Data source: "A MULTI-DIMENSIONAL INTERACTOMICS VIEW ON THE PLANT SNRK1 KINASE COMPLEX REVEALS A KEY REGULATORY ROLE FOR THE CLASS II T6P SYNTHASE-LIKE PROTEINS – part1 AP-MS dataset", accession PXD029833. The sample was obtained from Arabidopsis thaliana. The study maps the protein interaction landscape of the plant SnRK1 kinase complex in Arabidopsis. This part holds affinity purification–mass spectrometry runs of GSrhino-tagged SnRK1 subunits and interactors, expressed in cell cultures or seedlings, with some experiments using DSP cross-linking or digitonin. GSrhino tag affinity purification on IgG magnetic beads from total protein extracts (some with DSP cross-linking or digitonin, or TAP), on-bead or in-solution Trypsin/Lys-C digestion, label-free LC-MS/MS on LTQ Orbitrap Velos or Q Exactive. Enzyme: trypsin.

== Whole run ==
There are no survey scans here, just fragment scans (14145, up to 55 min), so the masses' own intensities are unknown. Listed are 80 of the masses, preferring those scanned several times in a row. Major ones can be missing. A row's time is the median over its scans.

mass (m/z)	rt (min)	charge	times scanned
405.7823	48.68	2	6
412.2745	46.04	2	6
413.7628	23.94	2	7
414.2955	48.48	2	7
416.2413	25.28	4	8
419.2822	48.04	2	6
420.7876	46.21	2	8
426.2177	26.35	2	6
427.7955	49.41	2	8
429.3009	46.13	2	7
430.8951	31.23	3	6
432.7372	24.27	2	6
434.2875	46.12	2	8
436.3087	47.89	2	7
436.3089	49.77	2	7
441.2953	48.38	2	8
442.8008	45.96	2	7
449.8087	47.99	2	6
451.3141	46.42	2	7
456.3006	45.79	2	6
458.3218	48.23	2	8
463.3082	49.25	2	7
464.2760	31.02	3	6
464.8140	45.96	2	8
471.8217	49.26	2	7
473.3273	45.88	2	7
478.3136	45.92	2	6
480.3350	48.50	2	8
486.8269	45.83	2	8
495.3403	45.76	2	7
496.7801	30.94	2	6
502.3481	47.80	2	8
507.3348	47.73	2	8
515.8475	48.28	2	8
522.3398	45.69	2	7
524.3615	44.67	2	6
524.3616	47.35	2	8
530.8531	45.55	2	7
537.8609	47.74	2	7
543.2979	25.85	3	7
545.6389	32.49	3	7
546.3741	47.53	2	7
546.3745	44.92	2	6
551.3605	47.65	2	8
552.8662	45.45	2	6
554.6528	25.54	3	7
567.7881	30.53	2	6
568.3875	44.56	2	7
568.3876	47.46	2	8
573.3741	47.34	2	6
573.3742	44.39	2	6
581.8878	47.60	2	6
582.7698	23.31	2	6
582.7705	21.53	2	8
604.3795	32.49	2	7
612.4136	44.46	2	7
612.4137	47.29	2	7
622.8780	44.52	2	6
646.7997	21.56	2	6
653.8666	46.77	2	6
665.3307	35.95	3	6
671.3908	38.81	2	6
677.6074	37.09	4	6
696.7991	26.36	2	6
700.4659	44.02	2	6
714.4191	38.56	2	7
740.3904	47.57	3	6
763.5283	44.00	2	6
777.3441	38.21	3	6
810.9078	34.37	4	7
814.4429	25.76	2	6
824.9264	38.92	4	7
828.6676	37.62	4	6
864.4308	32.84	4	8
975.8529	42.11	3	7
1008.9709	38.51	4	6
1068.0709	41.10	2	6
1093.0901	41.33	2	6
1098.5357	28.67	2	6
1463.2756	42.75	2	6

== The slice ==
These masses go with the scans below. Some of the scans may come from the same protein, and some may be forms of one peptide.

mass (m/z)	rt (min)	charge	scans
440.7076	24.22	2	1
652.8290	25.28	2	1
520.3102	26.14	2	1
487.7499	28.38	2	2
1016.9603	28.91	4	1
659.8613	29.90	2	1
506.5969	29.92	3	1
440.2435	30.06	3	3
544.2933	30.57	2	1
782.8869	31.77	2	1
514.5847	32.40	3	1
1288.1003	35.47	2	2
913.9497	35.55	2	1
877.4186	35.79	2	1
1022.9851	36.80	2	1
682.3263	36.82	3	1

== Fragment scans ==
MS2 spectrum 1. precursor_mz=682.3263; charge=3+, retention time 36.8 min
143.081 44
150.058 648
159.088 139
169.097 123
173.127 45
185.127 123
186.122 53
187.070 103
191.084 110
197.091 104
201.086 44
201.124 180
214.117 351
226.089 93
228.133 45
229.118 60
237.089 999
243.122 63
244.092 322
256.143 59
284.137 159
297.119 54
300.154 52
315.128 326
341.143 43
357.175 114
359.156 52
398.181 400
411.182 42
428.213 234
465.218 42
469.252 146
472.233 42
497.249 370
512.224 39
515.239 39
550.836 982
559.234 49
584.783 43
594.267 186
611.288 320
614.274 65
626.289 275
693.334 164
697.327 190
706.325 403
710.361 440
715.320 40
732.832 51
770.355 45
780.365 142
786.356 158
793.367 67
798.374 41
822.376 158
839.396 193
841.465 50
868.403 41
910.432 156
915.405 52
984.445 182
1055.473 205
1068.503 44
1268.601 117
Fragment assignments:
mz,ion
150.058,y1
159.088,W immonium
173.127,int. LS-CO
185.127,int. AL
186.122,a2
187.070,int. GE
197.091,b2-NH3
201.086,int. EA
201.124,int. LS
214.117,b2
228.133,int. LN
229.118,int. VE
237.089,y2
244.092,int. NE
256.143,int. PW-CO
284.137,int. PW
297.119,int. NEA-H2O
300.154,int. VEA
315.128,int. NEA
357.175,int. LNE
359.156,int. EATG
398.181,int. NPW
428.213,int. EALN
469.252,a4
497.249,b4
512.224,int. NPWN
594.267,b5-NH3
611.288,b5
626.289,int. PWNVE
693.334,b6-NH3
697.327,int. PWNVEA
710.361,b6
822.376,b7-NH3
839.396,b7
910.432,b8
1068.503,b10
1268.601,b12
Likeliest peptide: VNPWNVEATGEALNEALSM
How sure: 0.99
Protein: Probable alpha,alpha-trehalose-phosphate synthase [UDP-forming] 7 (TPS7, Q9LMI0)

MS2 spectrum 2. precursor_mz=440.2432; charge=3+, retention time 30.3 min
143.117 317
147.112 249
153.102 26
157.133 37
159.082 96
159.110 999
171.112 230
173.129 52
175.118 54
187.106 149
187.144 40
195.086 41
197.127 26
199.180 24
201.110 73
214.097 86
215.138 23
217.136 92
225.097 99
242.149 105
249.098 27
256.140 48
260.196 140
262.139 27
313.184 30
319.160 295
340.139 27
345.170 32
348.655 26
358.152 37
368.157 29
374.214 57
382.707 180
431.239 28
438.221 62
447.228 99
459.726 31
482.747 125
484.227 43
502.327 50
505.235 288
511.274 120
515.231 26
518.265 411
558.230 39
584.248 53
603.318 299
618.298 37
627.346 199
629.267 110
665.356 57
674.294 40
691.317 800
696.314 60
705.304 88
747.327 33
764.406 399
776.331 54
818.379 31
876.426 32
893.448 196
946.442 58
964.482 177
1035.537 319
Fragment assignments:
mz,ion
143.117,a2
147.112,y1
153.102,b2-H2O
171.112,b2
195.086,int. HG
242.149,int. GIA
260.196,y2
313.184,int. GIAA
358.152,int. HGY
368.157,int. GYF
382.707,y6++
438.221,y7-H2O++
447.228,y7++
482.747,y8++
518.265,y9++
603.318,y11++
627.346,y5
764.406,y6
876.426,y7-NH3
893.448,y7
964.482,y8
Likeliest peptide: IGIAAEHGYFLK
How sure: 0.99
Protein: Probable alpha,alpha-trehalose-phosphate synthase [UDP-forming] 7 (TPS7, Q9LMI0)

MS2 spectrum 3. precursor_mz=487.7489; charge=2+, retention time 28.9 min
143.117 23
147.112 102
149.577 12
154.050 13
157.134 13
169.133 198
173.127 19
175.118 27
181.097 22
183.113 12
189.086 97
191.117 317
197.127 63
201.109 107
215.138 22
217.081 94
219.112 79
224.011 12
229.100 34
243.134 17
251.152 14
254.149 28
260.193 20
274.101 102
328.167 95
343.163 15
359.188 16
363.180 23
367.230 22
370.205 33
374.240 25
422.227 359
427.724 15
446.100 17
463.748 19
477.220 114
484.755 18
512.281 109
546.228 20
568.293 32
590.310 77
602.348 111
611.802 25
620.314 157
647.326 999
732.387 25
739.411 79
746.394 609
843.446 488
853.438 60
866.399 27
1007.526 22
Fragment assignments:
mz,ion
169.133,int. PV-CO
175.118,y1
197.127,int. PV
229.100,b2
254.149,int. PVG
328.167,b3
363.180,y3
367.230,int. PVGI
422.227,y8++
477.220,y4
590.310,y5
647.326,y6
746.394,y7
843.446,y8
Likeliest peptide: MPVGINMGR
How sure: 0.99
Protein: Probable alpha,alpha-trehalose-phosphate synthase [UDP-forming] 7 (TPS7, Q9LMI0)

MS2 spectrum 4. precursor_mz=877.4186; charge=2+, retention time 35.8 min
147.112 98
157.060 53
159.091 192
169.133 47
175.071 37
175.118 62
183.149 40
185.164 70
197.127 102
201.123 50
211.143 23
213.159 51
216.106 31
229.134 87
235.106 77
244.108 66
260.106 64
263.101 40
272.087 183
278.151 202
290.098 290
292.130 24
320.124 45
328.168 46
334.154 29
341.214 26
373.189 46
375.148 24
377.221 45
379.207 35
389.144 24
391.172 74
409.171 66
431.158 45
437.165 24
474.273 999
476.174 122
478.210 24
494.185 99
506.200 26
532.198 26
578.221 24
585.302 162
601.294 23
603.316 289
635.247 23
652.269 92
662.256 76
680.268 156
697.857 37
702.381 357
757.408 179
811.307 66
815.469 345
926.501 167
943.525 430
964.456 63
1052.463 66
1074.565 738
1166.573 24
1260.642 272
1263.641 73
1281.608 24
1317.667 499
Fragment assignments:
mz,ion
147.112,y1
157.060,b2-H2O
159.091,W immonium
169.133,int. PV-CO
175.071,b2
185.164,int. IV-CO
197.127,int. PV
213.159,int. IV
235.106,int. DF-CO
244.108,int. GW
260.106,int. MQ
263.101,int. DF
272.087,b3-H2O
278.151,y2
290.098,b3
320.124,int. DFG
328.168,int. PVM
373.189,int. MQI
375.148,int. GWM
377.221,y3
409.171,a4
437.165,b4
474.273,y4
476.174,b5-H2O
494.185,b5
506.200,int. DFGW
585.302,y5-H2O
603.316,y5
652.269,a6
662.256,b6-H2O
680.268,b6
702.381,y6
811.307,b7
815.469,y7
926.501,y8-NH3
943.525,y8
1074.565,y9
1260.642,y10
1317.667,y11
Likeliest peptide: SSDFGWMQIVEPVMK
How sure: 0.99
Protein: Probable alpha,alpha-trehalose-phosphate synthase [UDP-forming] 7 (TPS7, Q9LMI0)

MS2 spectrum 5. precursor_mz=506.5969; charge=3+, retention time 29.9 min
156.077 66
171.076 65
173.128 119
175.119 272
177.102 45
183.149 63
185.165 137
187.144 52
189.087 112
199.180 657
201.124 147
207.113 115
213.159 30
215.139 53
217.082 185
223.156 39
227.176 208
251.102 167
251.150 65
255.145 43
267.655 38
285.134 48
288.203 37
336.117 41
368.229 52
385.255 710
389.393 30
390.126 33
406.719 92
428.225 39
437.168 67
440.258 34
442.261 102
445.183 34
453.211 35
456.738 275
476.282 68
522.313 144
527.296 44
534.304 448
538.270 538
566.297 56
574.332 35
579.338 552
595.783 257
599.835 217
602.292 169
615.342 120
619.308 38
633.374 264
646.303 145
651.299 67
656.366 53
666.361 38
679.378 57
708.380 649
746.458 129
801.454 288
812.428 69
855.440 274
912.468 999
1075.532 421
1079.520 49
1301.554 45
Fragment assignments:
mz,ion
175.119,y1
187.144,int. LT-CO
189.087,int. TD-CO
199.180,a2
215.139,int. LT
217.082,int. TD
227.176,b2
288.203,y2
336.117,int. DYG
368.229,y3-NH3
385.255,y3
428.225,y7++
437.168,int. TDYG
456.738,y8++
522.313,y4
538.270,y9++
579.338,y5
595.783,y10++
646.303,y11++
708.380,y6
855.440,y7
912.468,y8
1075.532,y9
Likeliest peptide: ILTDYGFEGHPLR
How sure: 0.99
Protein: NADH dehydrogenase [ubiquinone] iron-sulfur protein 3 (NAD9, Q95748)

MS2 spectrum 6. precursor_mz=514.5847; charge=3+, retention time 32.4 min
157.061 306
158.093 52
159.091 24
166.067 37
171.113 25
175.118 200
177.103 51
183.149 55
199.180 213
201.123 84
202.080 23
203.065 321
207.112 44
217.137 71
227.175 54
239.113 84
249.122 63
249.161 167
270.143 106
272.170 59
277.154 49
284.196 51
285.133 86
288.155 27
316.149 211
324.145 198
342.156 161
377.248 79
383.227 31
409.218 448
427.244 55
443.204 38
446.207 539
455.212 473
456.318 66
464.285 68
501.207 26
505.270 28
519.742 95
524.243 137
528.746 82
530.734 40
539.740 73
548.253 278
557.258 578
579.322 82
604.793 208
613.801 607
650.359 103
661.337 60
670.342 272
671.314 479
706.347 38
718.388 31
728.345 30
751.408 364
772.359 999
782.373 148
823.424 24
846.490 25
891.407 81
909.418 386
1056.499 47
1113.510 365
Fragment assignments:
mz,ion
158.093,y1-NH3
171.113,int. IG
175.118,y1
199.180,int. LI-CO
203.065,b2
227.175,int. LI
239.113,int. HT
249.122,int. TF
284.196,int. LIG
285.133,int. FH
288.155,a3
316.149,b3
342.156,int. GFH
409.218,y3
443.204,int. GFHT
446.207,y7-H2O++
455.212,y7++
501.207,int. HTFD
519.742,y8-H2O++
524.243,y4
528.746,y8++
548.253,y9-H2O++
557.258,y9++
604.793,y10-H2O++
613.801,y10++
661.337,y11-H2O++
670.342,y11++
671.314,y5
772.359,y6
891.407,y7-H2O
909.418,y7
1113.510,y9
Likeliest peptide: SDLIGFHTFDYAR
How sure: 0.99
Protein: Probable alpha,alpha-trehalose-phosphate synthase [UDP-forming] 7 (TPS7, Q9LMI0) (or a close relative)

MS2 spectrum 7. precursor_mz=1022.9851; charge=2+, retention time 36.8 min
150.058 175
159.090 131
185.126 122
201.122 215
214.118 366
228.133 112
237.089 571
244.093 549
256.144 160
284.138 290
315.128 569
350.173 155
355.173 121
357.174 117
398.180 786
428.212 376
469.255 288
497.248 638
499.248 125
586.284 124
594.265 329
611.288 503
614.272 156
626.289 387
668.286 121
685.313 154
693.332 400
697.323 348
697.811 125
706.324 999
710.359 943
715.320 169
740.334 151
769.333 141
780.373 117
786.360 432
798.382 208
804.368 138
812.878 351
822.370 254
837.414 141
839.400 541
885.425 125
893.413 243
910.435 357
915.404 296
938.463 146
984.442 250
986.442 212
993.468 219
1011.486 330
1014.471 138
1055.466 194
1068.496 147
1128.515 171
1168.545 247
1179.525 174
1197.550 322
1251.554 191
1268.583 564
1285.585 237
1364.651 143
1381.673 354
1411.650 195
Same neutral mass as scan 1, in a different charge state and at about the same time. Shared peaks include that scan's b5, b6, b7, b8, b10, b12, y1 and y2.
Fragment assignments:
mz,ion
150.058,y1
159.090,W immonium
185.126,int. AL
201.122,int. LS
214.118,b2
228.133,int. LN
237.089,y2
244.093,int. NE
256.144,int. PW-CO
284.138,int. PW
315.128,int. NEA
350.173,y3
357.174,int. LNE
398.180,int. NPW
428.212,int. EALN
469.255,a4
497.248,b4
594.265,b5-NH3
611.288,b5
626.289,int. PWNVE
693.332,b6-NH3
697.323,int. PWNVEA
710.359,b6
822.370,b7-NH3
839.400,b7
893.413,b8-NH3
910.435,b8
993.468,b9-H2O
1011.486,b9
1014.471,precursor-NH3++
1068.496,b10
1197.550,b11
1251.554,b12-NH3
1268.583,b12
1364.651,b13-NH3
1381.673,b13
Likeliest peptide: VNPWNVEATGEALNEALSM
How sure: 0.99
Protein: Probable alpha,alpha-trehalose-phosphate synthase [UDP-forming] 7 (TPS7, Q9LMI0)

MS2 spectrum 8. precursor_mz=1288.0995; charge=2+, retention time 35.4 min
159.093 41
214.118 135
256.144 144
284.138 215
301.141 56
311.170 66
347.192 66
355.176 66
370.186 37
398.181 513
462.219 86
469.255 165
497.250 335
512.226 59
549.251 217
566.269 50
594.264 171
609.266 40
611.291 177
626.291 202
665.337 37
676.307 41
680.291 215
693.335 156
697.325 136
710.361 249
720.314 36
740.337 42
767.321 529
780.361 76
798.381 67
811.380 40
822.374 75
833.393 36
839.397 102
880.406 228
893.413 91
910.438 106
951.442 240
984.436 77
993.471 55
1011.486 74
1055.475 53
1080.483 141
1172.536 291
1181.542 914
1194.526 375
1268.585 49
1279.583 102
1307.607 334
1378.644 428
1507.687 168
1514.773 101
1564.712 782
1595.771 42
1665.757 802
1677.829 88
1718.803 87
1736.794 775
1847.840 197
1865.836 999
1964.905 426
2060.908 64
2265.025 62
Relative to scan 1, the neutral mass is about 530.23 Da heavier. Recurring here: scan 1's b2, b4, b5, b6, b7, b8 and b12. Moved by the same mass: scan 1's y1 to 680.291 (y6 here), y2 to 767.321 (y7 here).
Fragment assignments:
mz,ion
159.093,W immonium
214.118,b2
256.144,int. PW-CO
284.138,int. PW
311.170,b3
347.192,y3
398.181,int. NPW
462.219,y4
469.255,a4
497.250,b4
512.226,int. NPWN
549.251,y5
594.264,b5-NH3
611.291,b5
626.291,int. PWNVE
680.291,y6
693.335,b6-NH3
697.325,int. PWNVEA
710.361,b6
767.321,y7
822.374,b7-NH3
839.397,b7
880.406,y8
893.413,b8-NH3
910.438,b8
951.442,y9
993.471,b9-H2O
1011.486,b9
1080.483,y10
1172.536,y22-H2O++
1181.542,y22++
1194.526,y11
1268.585,b12
1279.583,precursor-NH3++
1307.607,y12
1378.644,y13
1507.687,y14
1564.712,y15
1665.757,y16
1736.794,y17
1847.840,y18-H2O
1865.836,y18
1964.905,y19
2265.025,y21
Likeliest peptide: VNPWNVEATGEALNEALSMSDAEK
How sure: 0.99
Protein: Probable alpha,alpha-trehalose-phosphate synthase [UDP-forming] 7 (TPS7, Q9LMI0)

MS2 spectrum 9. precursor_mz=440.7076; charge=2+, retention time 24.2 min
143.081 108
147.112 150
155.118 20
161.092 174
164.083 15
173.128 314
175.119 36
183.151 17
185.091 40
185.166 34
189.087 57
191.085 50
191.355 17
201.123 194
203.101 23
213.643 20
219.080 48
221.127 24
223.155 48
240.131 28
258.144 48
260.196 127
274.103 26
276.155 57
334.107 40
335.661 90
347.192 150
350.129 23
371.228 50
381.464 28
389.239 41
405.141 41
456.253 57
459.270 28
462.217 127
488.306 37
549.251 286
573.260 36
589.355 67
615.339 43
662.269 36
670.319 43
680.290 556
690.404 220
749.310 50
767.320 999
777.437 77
Compared with scan 8, the neutral mass is about 1694.78 Da lighter. Shared peaks include that scan's y3, y4, y5, y6 and y7.
Fragment assignments:
mz,ion
147.112,y1
173.128,a2
191.085,int. SM-CO
201.123,b2
219.080,int. SM
258.144,y2-H2O
274.103,int. SDA
276.155,y2
334.107,int. MSD
347.192,y3
405.141,int. MSDA
462.217,y4
549.251,y5
680.290,y6
749.310,y7-H2O
767.320,y7
Likeliest peptide: LSMSDAEK
How sure: 0.99
Protein: Probable alpha,alpha-trehalose-phosphate synthase [UDP-forming] 7 (TPS7, Q9LMI0)

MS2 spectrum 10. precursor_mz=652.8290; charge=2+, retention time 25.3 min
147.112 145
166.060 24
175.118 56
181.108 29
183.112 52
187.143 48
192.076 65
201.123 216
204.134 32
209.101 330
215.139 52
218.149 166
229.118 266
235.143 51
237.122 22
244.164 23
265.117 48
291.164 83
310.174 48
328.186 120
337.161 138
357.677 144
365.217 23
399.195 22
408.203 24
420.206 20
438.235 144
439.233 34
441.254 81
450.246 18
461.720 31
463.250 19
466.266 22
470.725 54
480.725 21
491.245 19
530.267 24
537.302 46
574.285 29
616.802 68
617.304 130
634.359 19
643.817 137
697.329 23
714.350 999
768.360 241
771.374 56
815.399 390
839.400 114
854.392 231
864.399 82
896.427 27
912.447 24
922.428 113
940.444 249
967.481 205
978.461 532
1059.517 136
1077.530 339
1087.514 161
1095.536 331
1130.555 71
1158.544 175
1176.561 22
Fragment assignments:
mz,ion
147.112,y1
201.123,y2-NH3
218.149,y2
365.217,y3
420.206,b8++
441.254,b4
461.720,b9-H2O++
466.266,y4
470.725,b9++
537.302,y5
768.360,b7
839.400,b8
864.399,y8
912.447,a9
922.428,b9-H2O
940.444,b9
1059.517,a10
1087.514,b10
1130.555,a11
1158.544,b11
Likeliest peptide: GNLRPDDATFAK
How sure: 0.90
Protein: Uncharacterized protein T1G12.19 (T1G12.19, Q9CA03)

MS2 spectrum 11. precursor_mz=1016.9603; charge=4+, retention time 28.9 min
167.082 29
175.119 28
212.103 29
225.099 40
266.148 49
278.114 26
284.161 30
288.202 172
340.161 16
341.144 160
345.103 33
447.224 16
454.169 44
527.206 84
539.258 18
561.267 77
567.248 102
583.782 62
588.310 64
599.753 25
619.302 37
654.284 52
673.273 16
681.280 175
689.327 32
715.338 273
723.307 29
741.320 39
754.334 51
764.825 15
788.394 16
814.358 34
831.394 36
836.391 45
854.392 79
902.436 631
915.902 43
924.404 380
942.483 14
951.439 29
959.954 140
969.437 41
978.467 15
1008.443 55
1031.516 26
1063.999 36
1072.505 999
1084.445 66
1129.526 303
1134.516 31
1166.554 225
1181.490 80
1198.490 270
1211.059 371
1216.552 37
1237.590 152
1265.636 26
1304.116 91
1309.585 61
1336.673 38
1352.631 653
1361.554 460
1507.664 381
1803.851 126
Fragment assignments:
mz,ion
175.119,y1
212.103,int. NP
225.099,b2
266.148,int. PSV-H2O
278.114,int. NY
284.161,int. PSV
288.202,y2
340.161,int. NPQ
341.144,int. PQD
345.103,int. DDN
447.224,int. YPSV
454.169,b4
539.258,a5
561.267,int. PSVYN
567.248,b5
583.782,y10++
588.310,y5
599.753,b11++
619.302,y11++
654.284,b6
681.280,b12++
715.338,y19+++
723.307,b7-H2O
741.320,b7
764.825,b14-NH3++
788.394,y14-NH3++
814.358,y7-NH3
831.394,y7
836.391,b8-H2O
854.392,b8
902.436,y16++
951.439,y8-NH3
959.954,y17++
969.437,b9
1063.999,y19-NH3++
1072.505,y19++
1084.445,b10
1129.526,y20++
1166.554,y10
1181.490,b11-NH3
1198.490,b11
1211.059,y21++
1237.590,y11
1304.116,y23++
1336.673,y12
1352.631,y24++
1361.554,b12
1803.851,y16
Likeliest peptide: SHDNISSIDDNYPSVYNPQDPNQQVAPTHQDQGDLR
How sure: 0.99
Protein: Ethylene-responsive transcription factor ERF114 (ERF114, Q9FH54)

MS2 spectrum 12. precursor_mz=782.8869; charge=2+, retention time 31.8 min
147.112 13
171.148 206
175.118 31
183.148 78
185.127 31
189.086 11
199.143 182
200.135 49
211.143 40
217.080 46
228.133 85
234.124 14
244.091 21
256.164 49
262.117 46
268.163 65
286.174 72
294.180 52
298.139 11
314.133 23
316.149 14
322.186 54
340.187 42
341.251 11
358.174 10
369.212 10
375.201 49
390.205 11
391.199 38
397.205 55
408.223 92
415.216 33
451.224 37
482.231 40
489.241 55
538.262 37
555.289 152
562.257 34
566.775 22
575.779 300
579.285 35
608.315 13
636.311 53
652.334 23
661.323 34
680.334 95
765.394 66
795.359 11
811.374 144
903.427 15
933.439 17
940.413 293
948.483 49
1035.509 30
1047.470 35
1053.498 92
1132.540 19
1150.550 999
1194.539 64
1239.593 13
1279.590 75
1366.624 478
Fragment assignments:
mz,ion
171.148,a2
175.118,y1
183.148,int. PI-CO
189.086,int. SE-CO
199.143,b2
211.143,int. PI
217.080,int. SE
268.163,b3-H2O
286.174,b3
298.139,int. VSE-H2O
314.133,int. SEP
316.149,int. VSE
322.186,y2
340.187,int. EPI
397.205,b4-H2O
415.216,b4
451.224,y3
562.257,y4-NH3
566.775,y9-H2O++
575.779,y9++
579.285,y4
680.334,y5
811.374,y6
940.413,y7
1053.498,y8
1132.540,y9-H2O
1150.550,y9
1279.590,y10
1366.624,y11
Likeliest peptide: VVSEPIEMTQEFR
How sure: 0.99
Protein: NADH dehydrogenase [ubiquinone] iron-sulfur protein 3 (NAD9, Q95748)

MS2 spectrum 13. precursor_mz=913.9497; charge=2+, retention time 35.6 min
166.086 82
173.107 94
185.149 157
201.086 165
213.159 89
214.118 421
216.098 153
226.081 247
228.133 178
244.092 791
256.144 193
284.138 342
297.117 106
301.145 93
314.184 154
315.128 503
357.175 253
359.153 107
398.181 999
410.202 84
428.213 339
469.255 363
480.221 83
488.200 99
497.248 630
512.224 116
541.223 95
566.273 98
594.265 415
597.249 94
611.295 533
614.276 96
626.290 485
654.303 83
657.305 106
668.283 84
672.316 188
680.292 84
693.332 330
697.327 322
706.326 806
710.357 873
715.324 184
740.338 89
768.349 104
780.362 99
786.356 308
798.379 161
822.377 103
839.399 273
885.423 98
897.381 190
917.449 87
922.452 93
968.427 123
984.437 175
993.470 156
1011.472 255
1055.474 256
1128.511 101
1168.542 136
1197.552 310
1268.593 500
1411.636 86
Relative to scan 7, the neutral mass is about 218.07 Da lighter. The peaks in common include scan 7's b2, b4, b5, b6, b7, b9, b11 and b12.
Fragment assignments:
mz,ion
214.118,b2
297.117,int. NEA-H2O
315.128,int. NEA
357.175,int. LNE
359.153,int. EATG
398.181,int. NPW
428.213,y4-H2O
469.255,a4
480.221,b4-NH3
497.248,b4
512.224,int. NPWN
594.265,b5-NH3
611.295,b5
626.290,int. PWNVE
693.332,b6-NH3
697.327,int. PWNVEA
710.357,b6
798.379,y8-H2O
822.377,b7-NH3
839.399,b7
917.449,y9
993.470,b9-H2O
1011.472,b9
1197.552,b11
1268.593,b12
Likeliest peptide: VNPWNVEATGEALNEAL
How sure: 0.99
Protein: Probable alpha,alpha-trehalose-phosphate synthase [UDP-forming] 7 (TPS7, Q9LMI0)

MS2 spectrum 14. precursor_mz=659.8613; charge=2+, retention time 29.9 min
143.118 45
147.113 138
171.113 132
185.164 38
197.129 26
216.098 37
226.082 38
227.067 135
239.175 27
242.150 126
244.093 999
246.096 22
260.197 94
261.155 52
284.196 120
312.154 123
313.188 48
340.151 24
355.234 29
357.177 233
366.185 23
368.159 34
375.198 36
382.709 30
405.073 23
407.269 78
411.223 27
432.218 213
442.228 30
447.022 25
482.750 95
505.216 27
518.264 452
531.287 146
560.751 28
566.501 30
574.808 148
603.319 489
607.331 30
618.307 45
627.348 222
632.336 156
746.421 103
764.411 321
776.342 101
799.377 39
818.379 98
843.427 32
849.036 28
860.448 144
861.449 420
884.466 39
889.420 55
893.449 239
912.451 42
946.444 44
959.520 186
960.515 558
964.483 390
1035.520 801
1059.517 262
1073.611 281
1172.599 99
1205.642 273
The same neutral mass as scan 2, in a different charge state and at about the same time. Shared peaks include scan 2's y5, y6, y6++, y7, y8, y8++, y9++ and y11++.
Fragment assignments:
mz,ion
143.118,a2
147.113,y1
171.113,b2
242.150,int. GIA
260.197,y2
284.196,b3
313.188,int. GIAA
355.234,b4
368.159,int. GYF
375.198,b8++
382.709,y6++
407.269,y3
482.750,y8++
505.216,int. HGYF
518.264,y9++
574.808,y10++
603.319,y11++
627.348,y5
764.411,y6
884.466,a9
893.449,y7
912.451,b9
964.483,y8
1035.520,y9
1059.517,b10
1172.599,b11
1205.642,y11
Likeliest peptide: IGIAAEHGYFLK
How sure: 0.99
Protein: Probable alpha,alpha-trehalose-phosphate synthase [UDP-forming] 7 (TPS7, Q9LMI0)

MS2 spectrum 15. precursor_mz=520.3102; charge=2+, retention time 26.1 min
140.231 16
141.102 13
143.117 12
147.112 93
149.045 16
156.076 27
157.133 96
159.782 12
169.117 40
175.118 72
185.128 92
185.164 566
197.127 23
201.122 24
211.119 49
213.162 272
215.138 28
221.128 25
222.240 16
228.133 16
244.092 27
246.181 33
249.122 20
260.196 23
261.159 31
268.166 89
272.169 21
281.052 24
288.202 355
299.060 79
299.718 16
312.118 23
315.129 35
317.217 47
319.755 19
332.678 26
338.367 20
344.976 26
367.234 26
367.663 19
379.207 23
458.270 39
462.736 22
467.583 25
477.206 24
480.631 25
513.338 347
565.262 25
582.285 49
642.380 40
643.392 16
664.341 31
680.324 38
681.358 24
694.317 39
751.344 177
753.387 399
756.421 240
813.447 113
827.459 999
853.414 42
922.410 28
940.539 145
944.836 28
Fragment assignments:
mz,ion
147.112,y1
157.133,int. LA-CO
185.128,int. LA
185.164,a2
197.127,int. PV
213.162,b2
244.092,int. NE
246.181,y2
268.166,int. PVA
315.129,int. ANE
317.217,y3
367.234,int. PVAV
513.338,y5
642.380,y6
756.421,y7
827.459,y8
940.539,y9
Likeliest peptide: VLANEPVAVK
How sure: 0.99
Protein: Probable alpha,alpha-trehalose-phosphate synthase [UDP-forming] 7 (TPS7, Q9LMI0)

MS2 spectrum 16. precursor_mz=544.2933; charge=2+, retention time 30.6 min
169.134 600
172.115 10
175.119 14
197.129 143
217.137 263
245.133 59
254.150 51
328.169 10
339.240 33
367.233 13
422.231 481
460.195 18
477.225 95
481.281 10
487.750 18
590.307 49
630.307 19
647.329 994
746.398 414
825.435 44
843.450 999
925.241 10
Relative to scan 3, this peptide measures about 113.09 Da heavier. Recurring here: that scan's y1, y4, y5, y6, y7, y8 and y8++.
Fragment assignments:
mz,ion
169.134,int. PV-CO
175.119,y1
197.129,int. PV
217.137,a2
245.133,b2
254.150,int. PVG
328.169,int. MPV
367.233,int. PVGI
422.231,y8++
460.195,y4-NH3
477.225,y4
481.281,int. PVGIN
487.750,y9++
590.307,y5
630.307,y6-NH3
647.329,y6
746.398,y7
843.450,y8
Likeliest peptide: IMPVGINMGR
How sure: 0.99
Protein: Probable alpha,alpha-trehalose-phosphate synthase [UDP-forming] 7 (TPS7, Q9LMI0)

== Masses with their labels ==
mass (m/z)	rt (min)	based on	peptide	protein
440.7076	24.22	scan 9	LSMSDAEK	TPS7
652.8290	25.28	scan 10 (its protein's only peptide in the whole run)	GNLRPDDATFAK	T1G12.19 (rests on one peptide)
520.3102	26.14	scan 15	VLANEPVAVK	TPS7
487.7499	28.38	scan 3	MPVGINMGR	TPS7
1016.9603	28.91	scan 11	SHDNISSIDDNYPSVYNPQDPNQQVAPTHQDQGDLR	ERF114
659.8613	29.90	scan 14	IGIAAEHGYFLK	TPS7
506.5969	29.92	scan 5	ILTDYGFEGHPLR	NAD9
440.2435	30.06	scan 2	IGIAAEHGYFLK	TPS7
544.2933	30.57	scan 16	IMPVGINMGR	TPS7
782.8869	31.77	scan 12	VVSEPIEMTQEFR	NAD9
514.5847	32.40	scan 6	SDLIGFHTFDYAR	TPS7 (or a close relative)
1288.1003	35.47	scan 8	VNPWNVEATGEALNEALSMSDAEK	TPS7
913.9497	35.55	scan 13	VNPWNVEATGEALNEAL	TPS7
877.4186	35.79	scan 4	SSDFGWMQIVEPVMK	TPS7
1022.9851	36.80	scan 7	VNPWNVEATGEALNEALSM	TPS7
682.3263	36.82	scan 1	VNPWNVEATGEALNEALSM	TPS7

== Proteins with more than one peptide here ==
- Scans 1, 2, 3, 4, 6, 7, 8, 9, 13, 14, 15 and 16: 10 peptides of Probable alpha,alpha-trehalose-phosphate synthase [UDP-forming] 7 (TPS7, Q9LMI0). These scans cover residues 253-265, 299-308, 488-511, 646-657, 670-684 and 728-737 of its 851 residues. 1 of the peptides could also come from a close relative.
- Scans 5 and 12: 2 peptides of NADH dehydrogenase [ubiquinone] iron-sulfur protein 3 (NAD9, Q95748). These scans cover residues 132-144 and 164-176 of its 190 residues.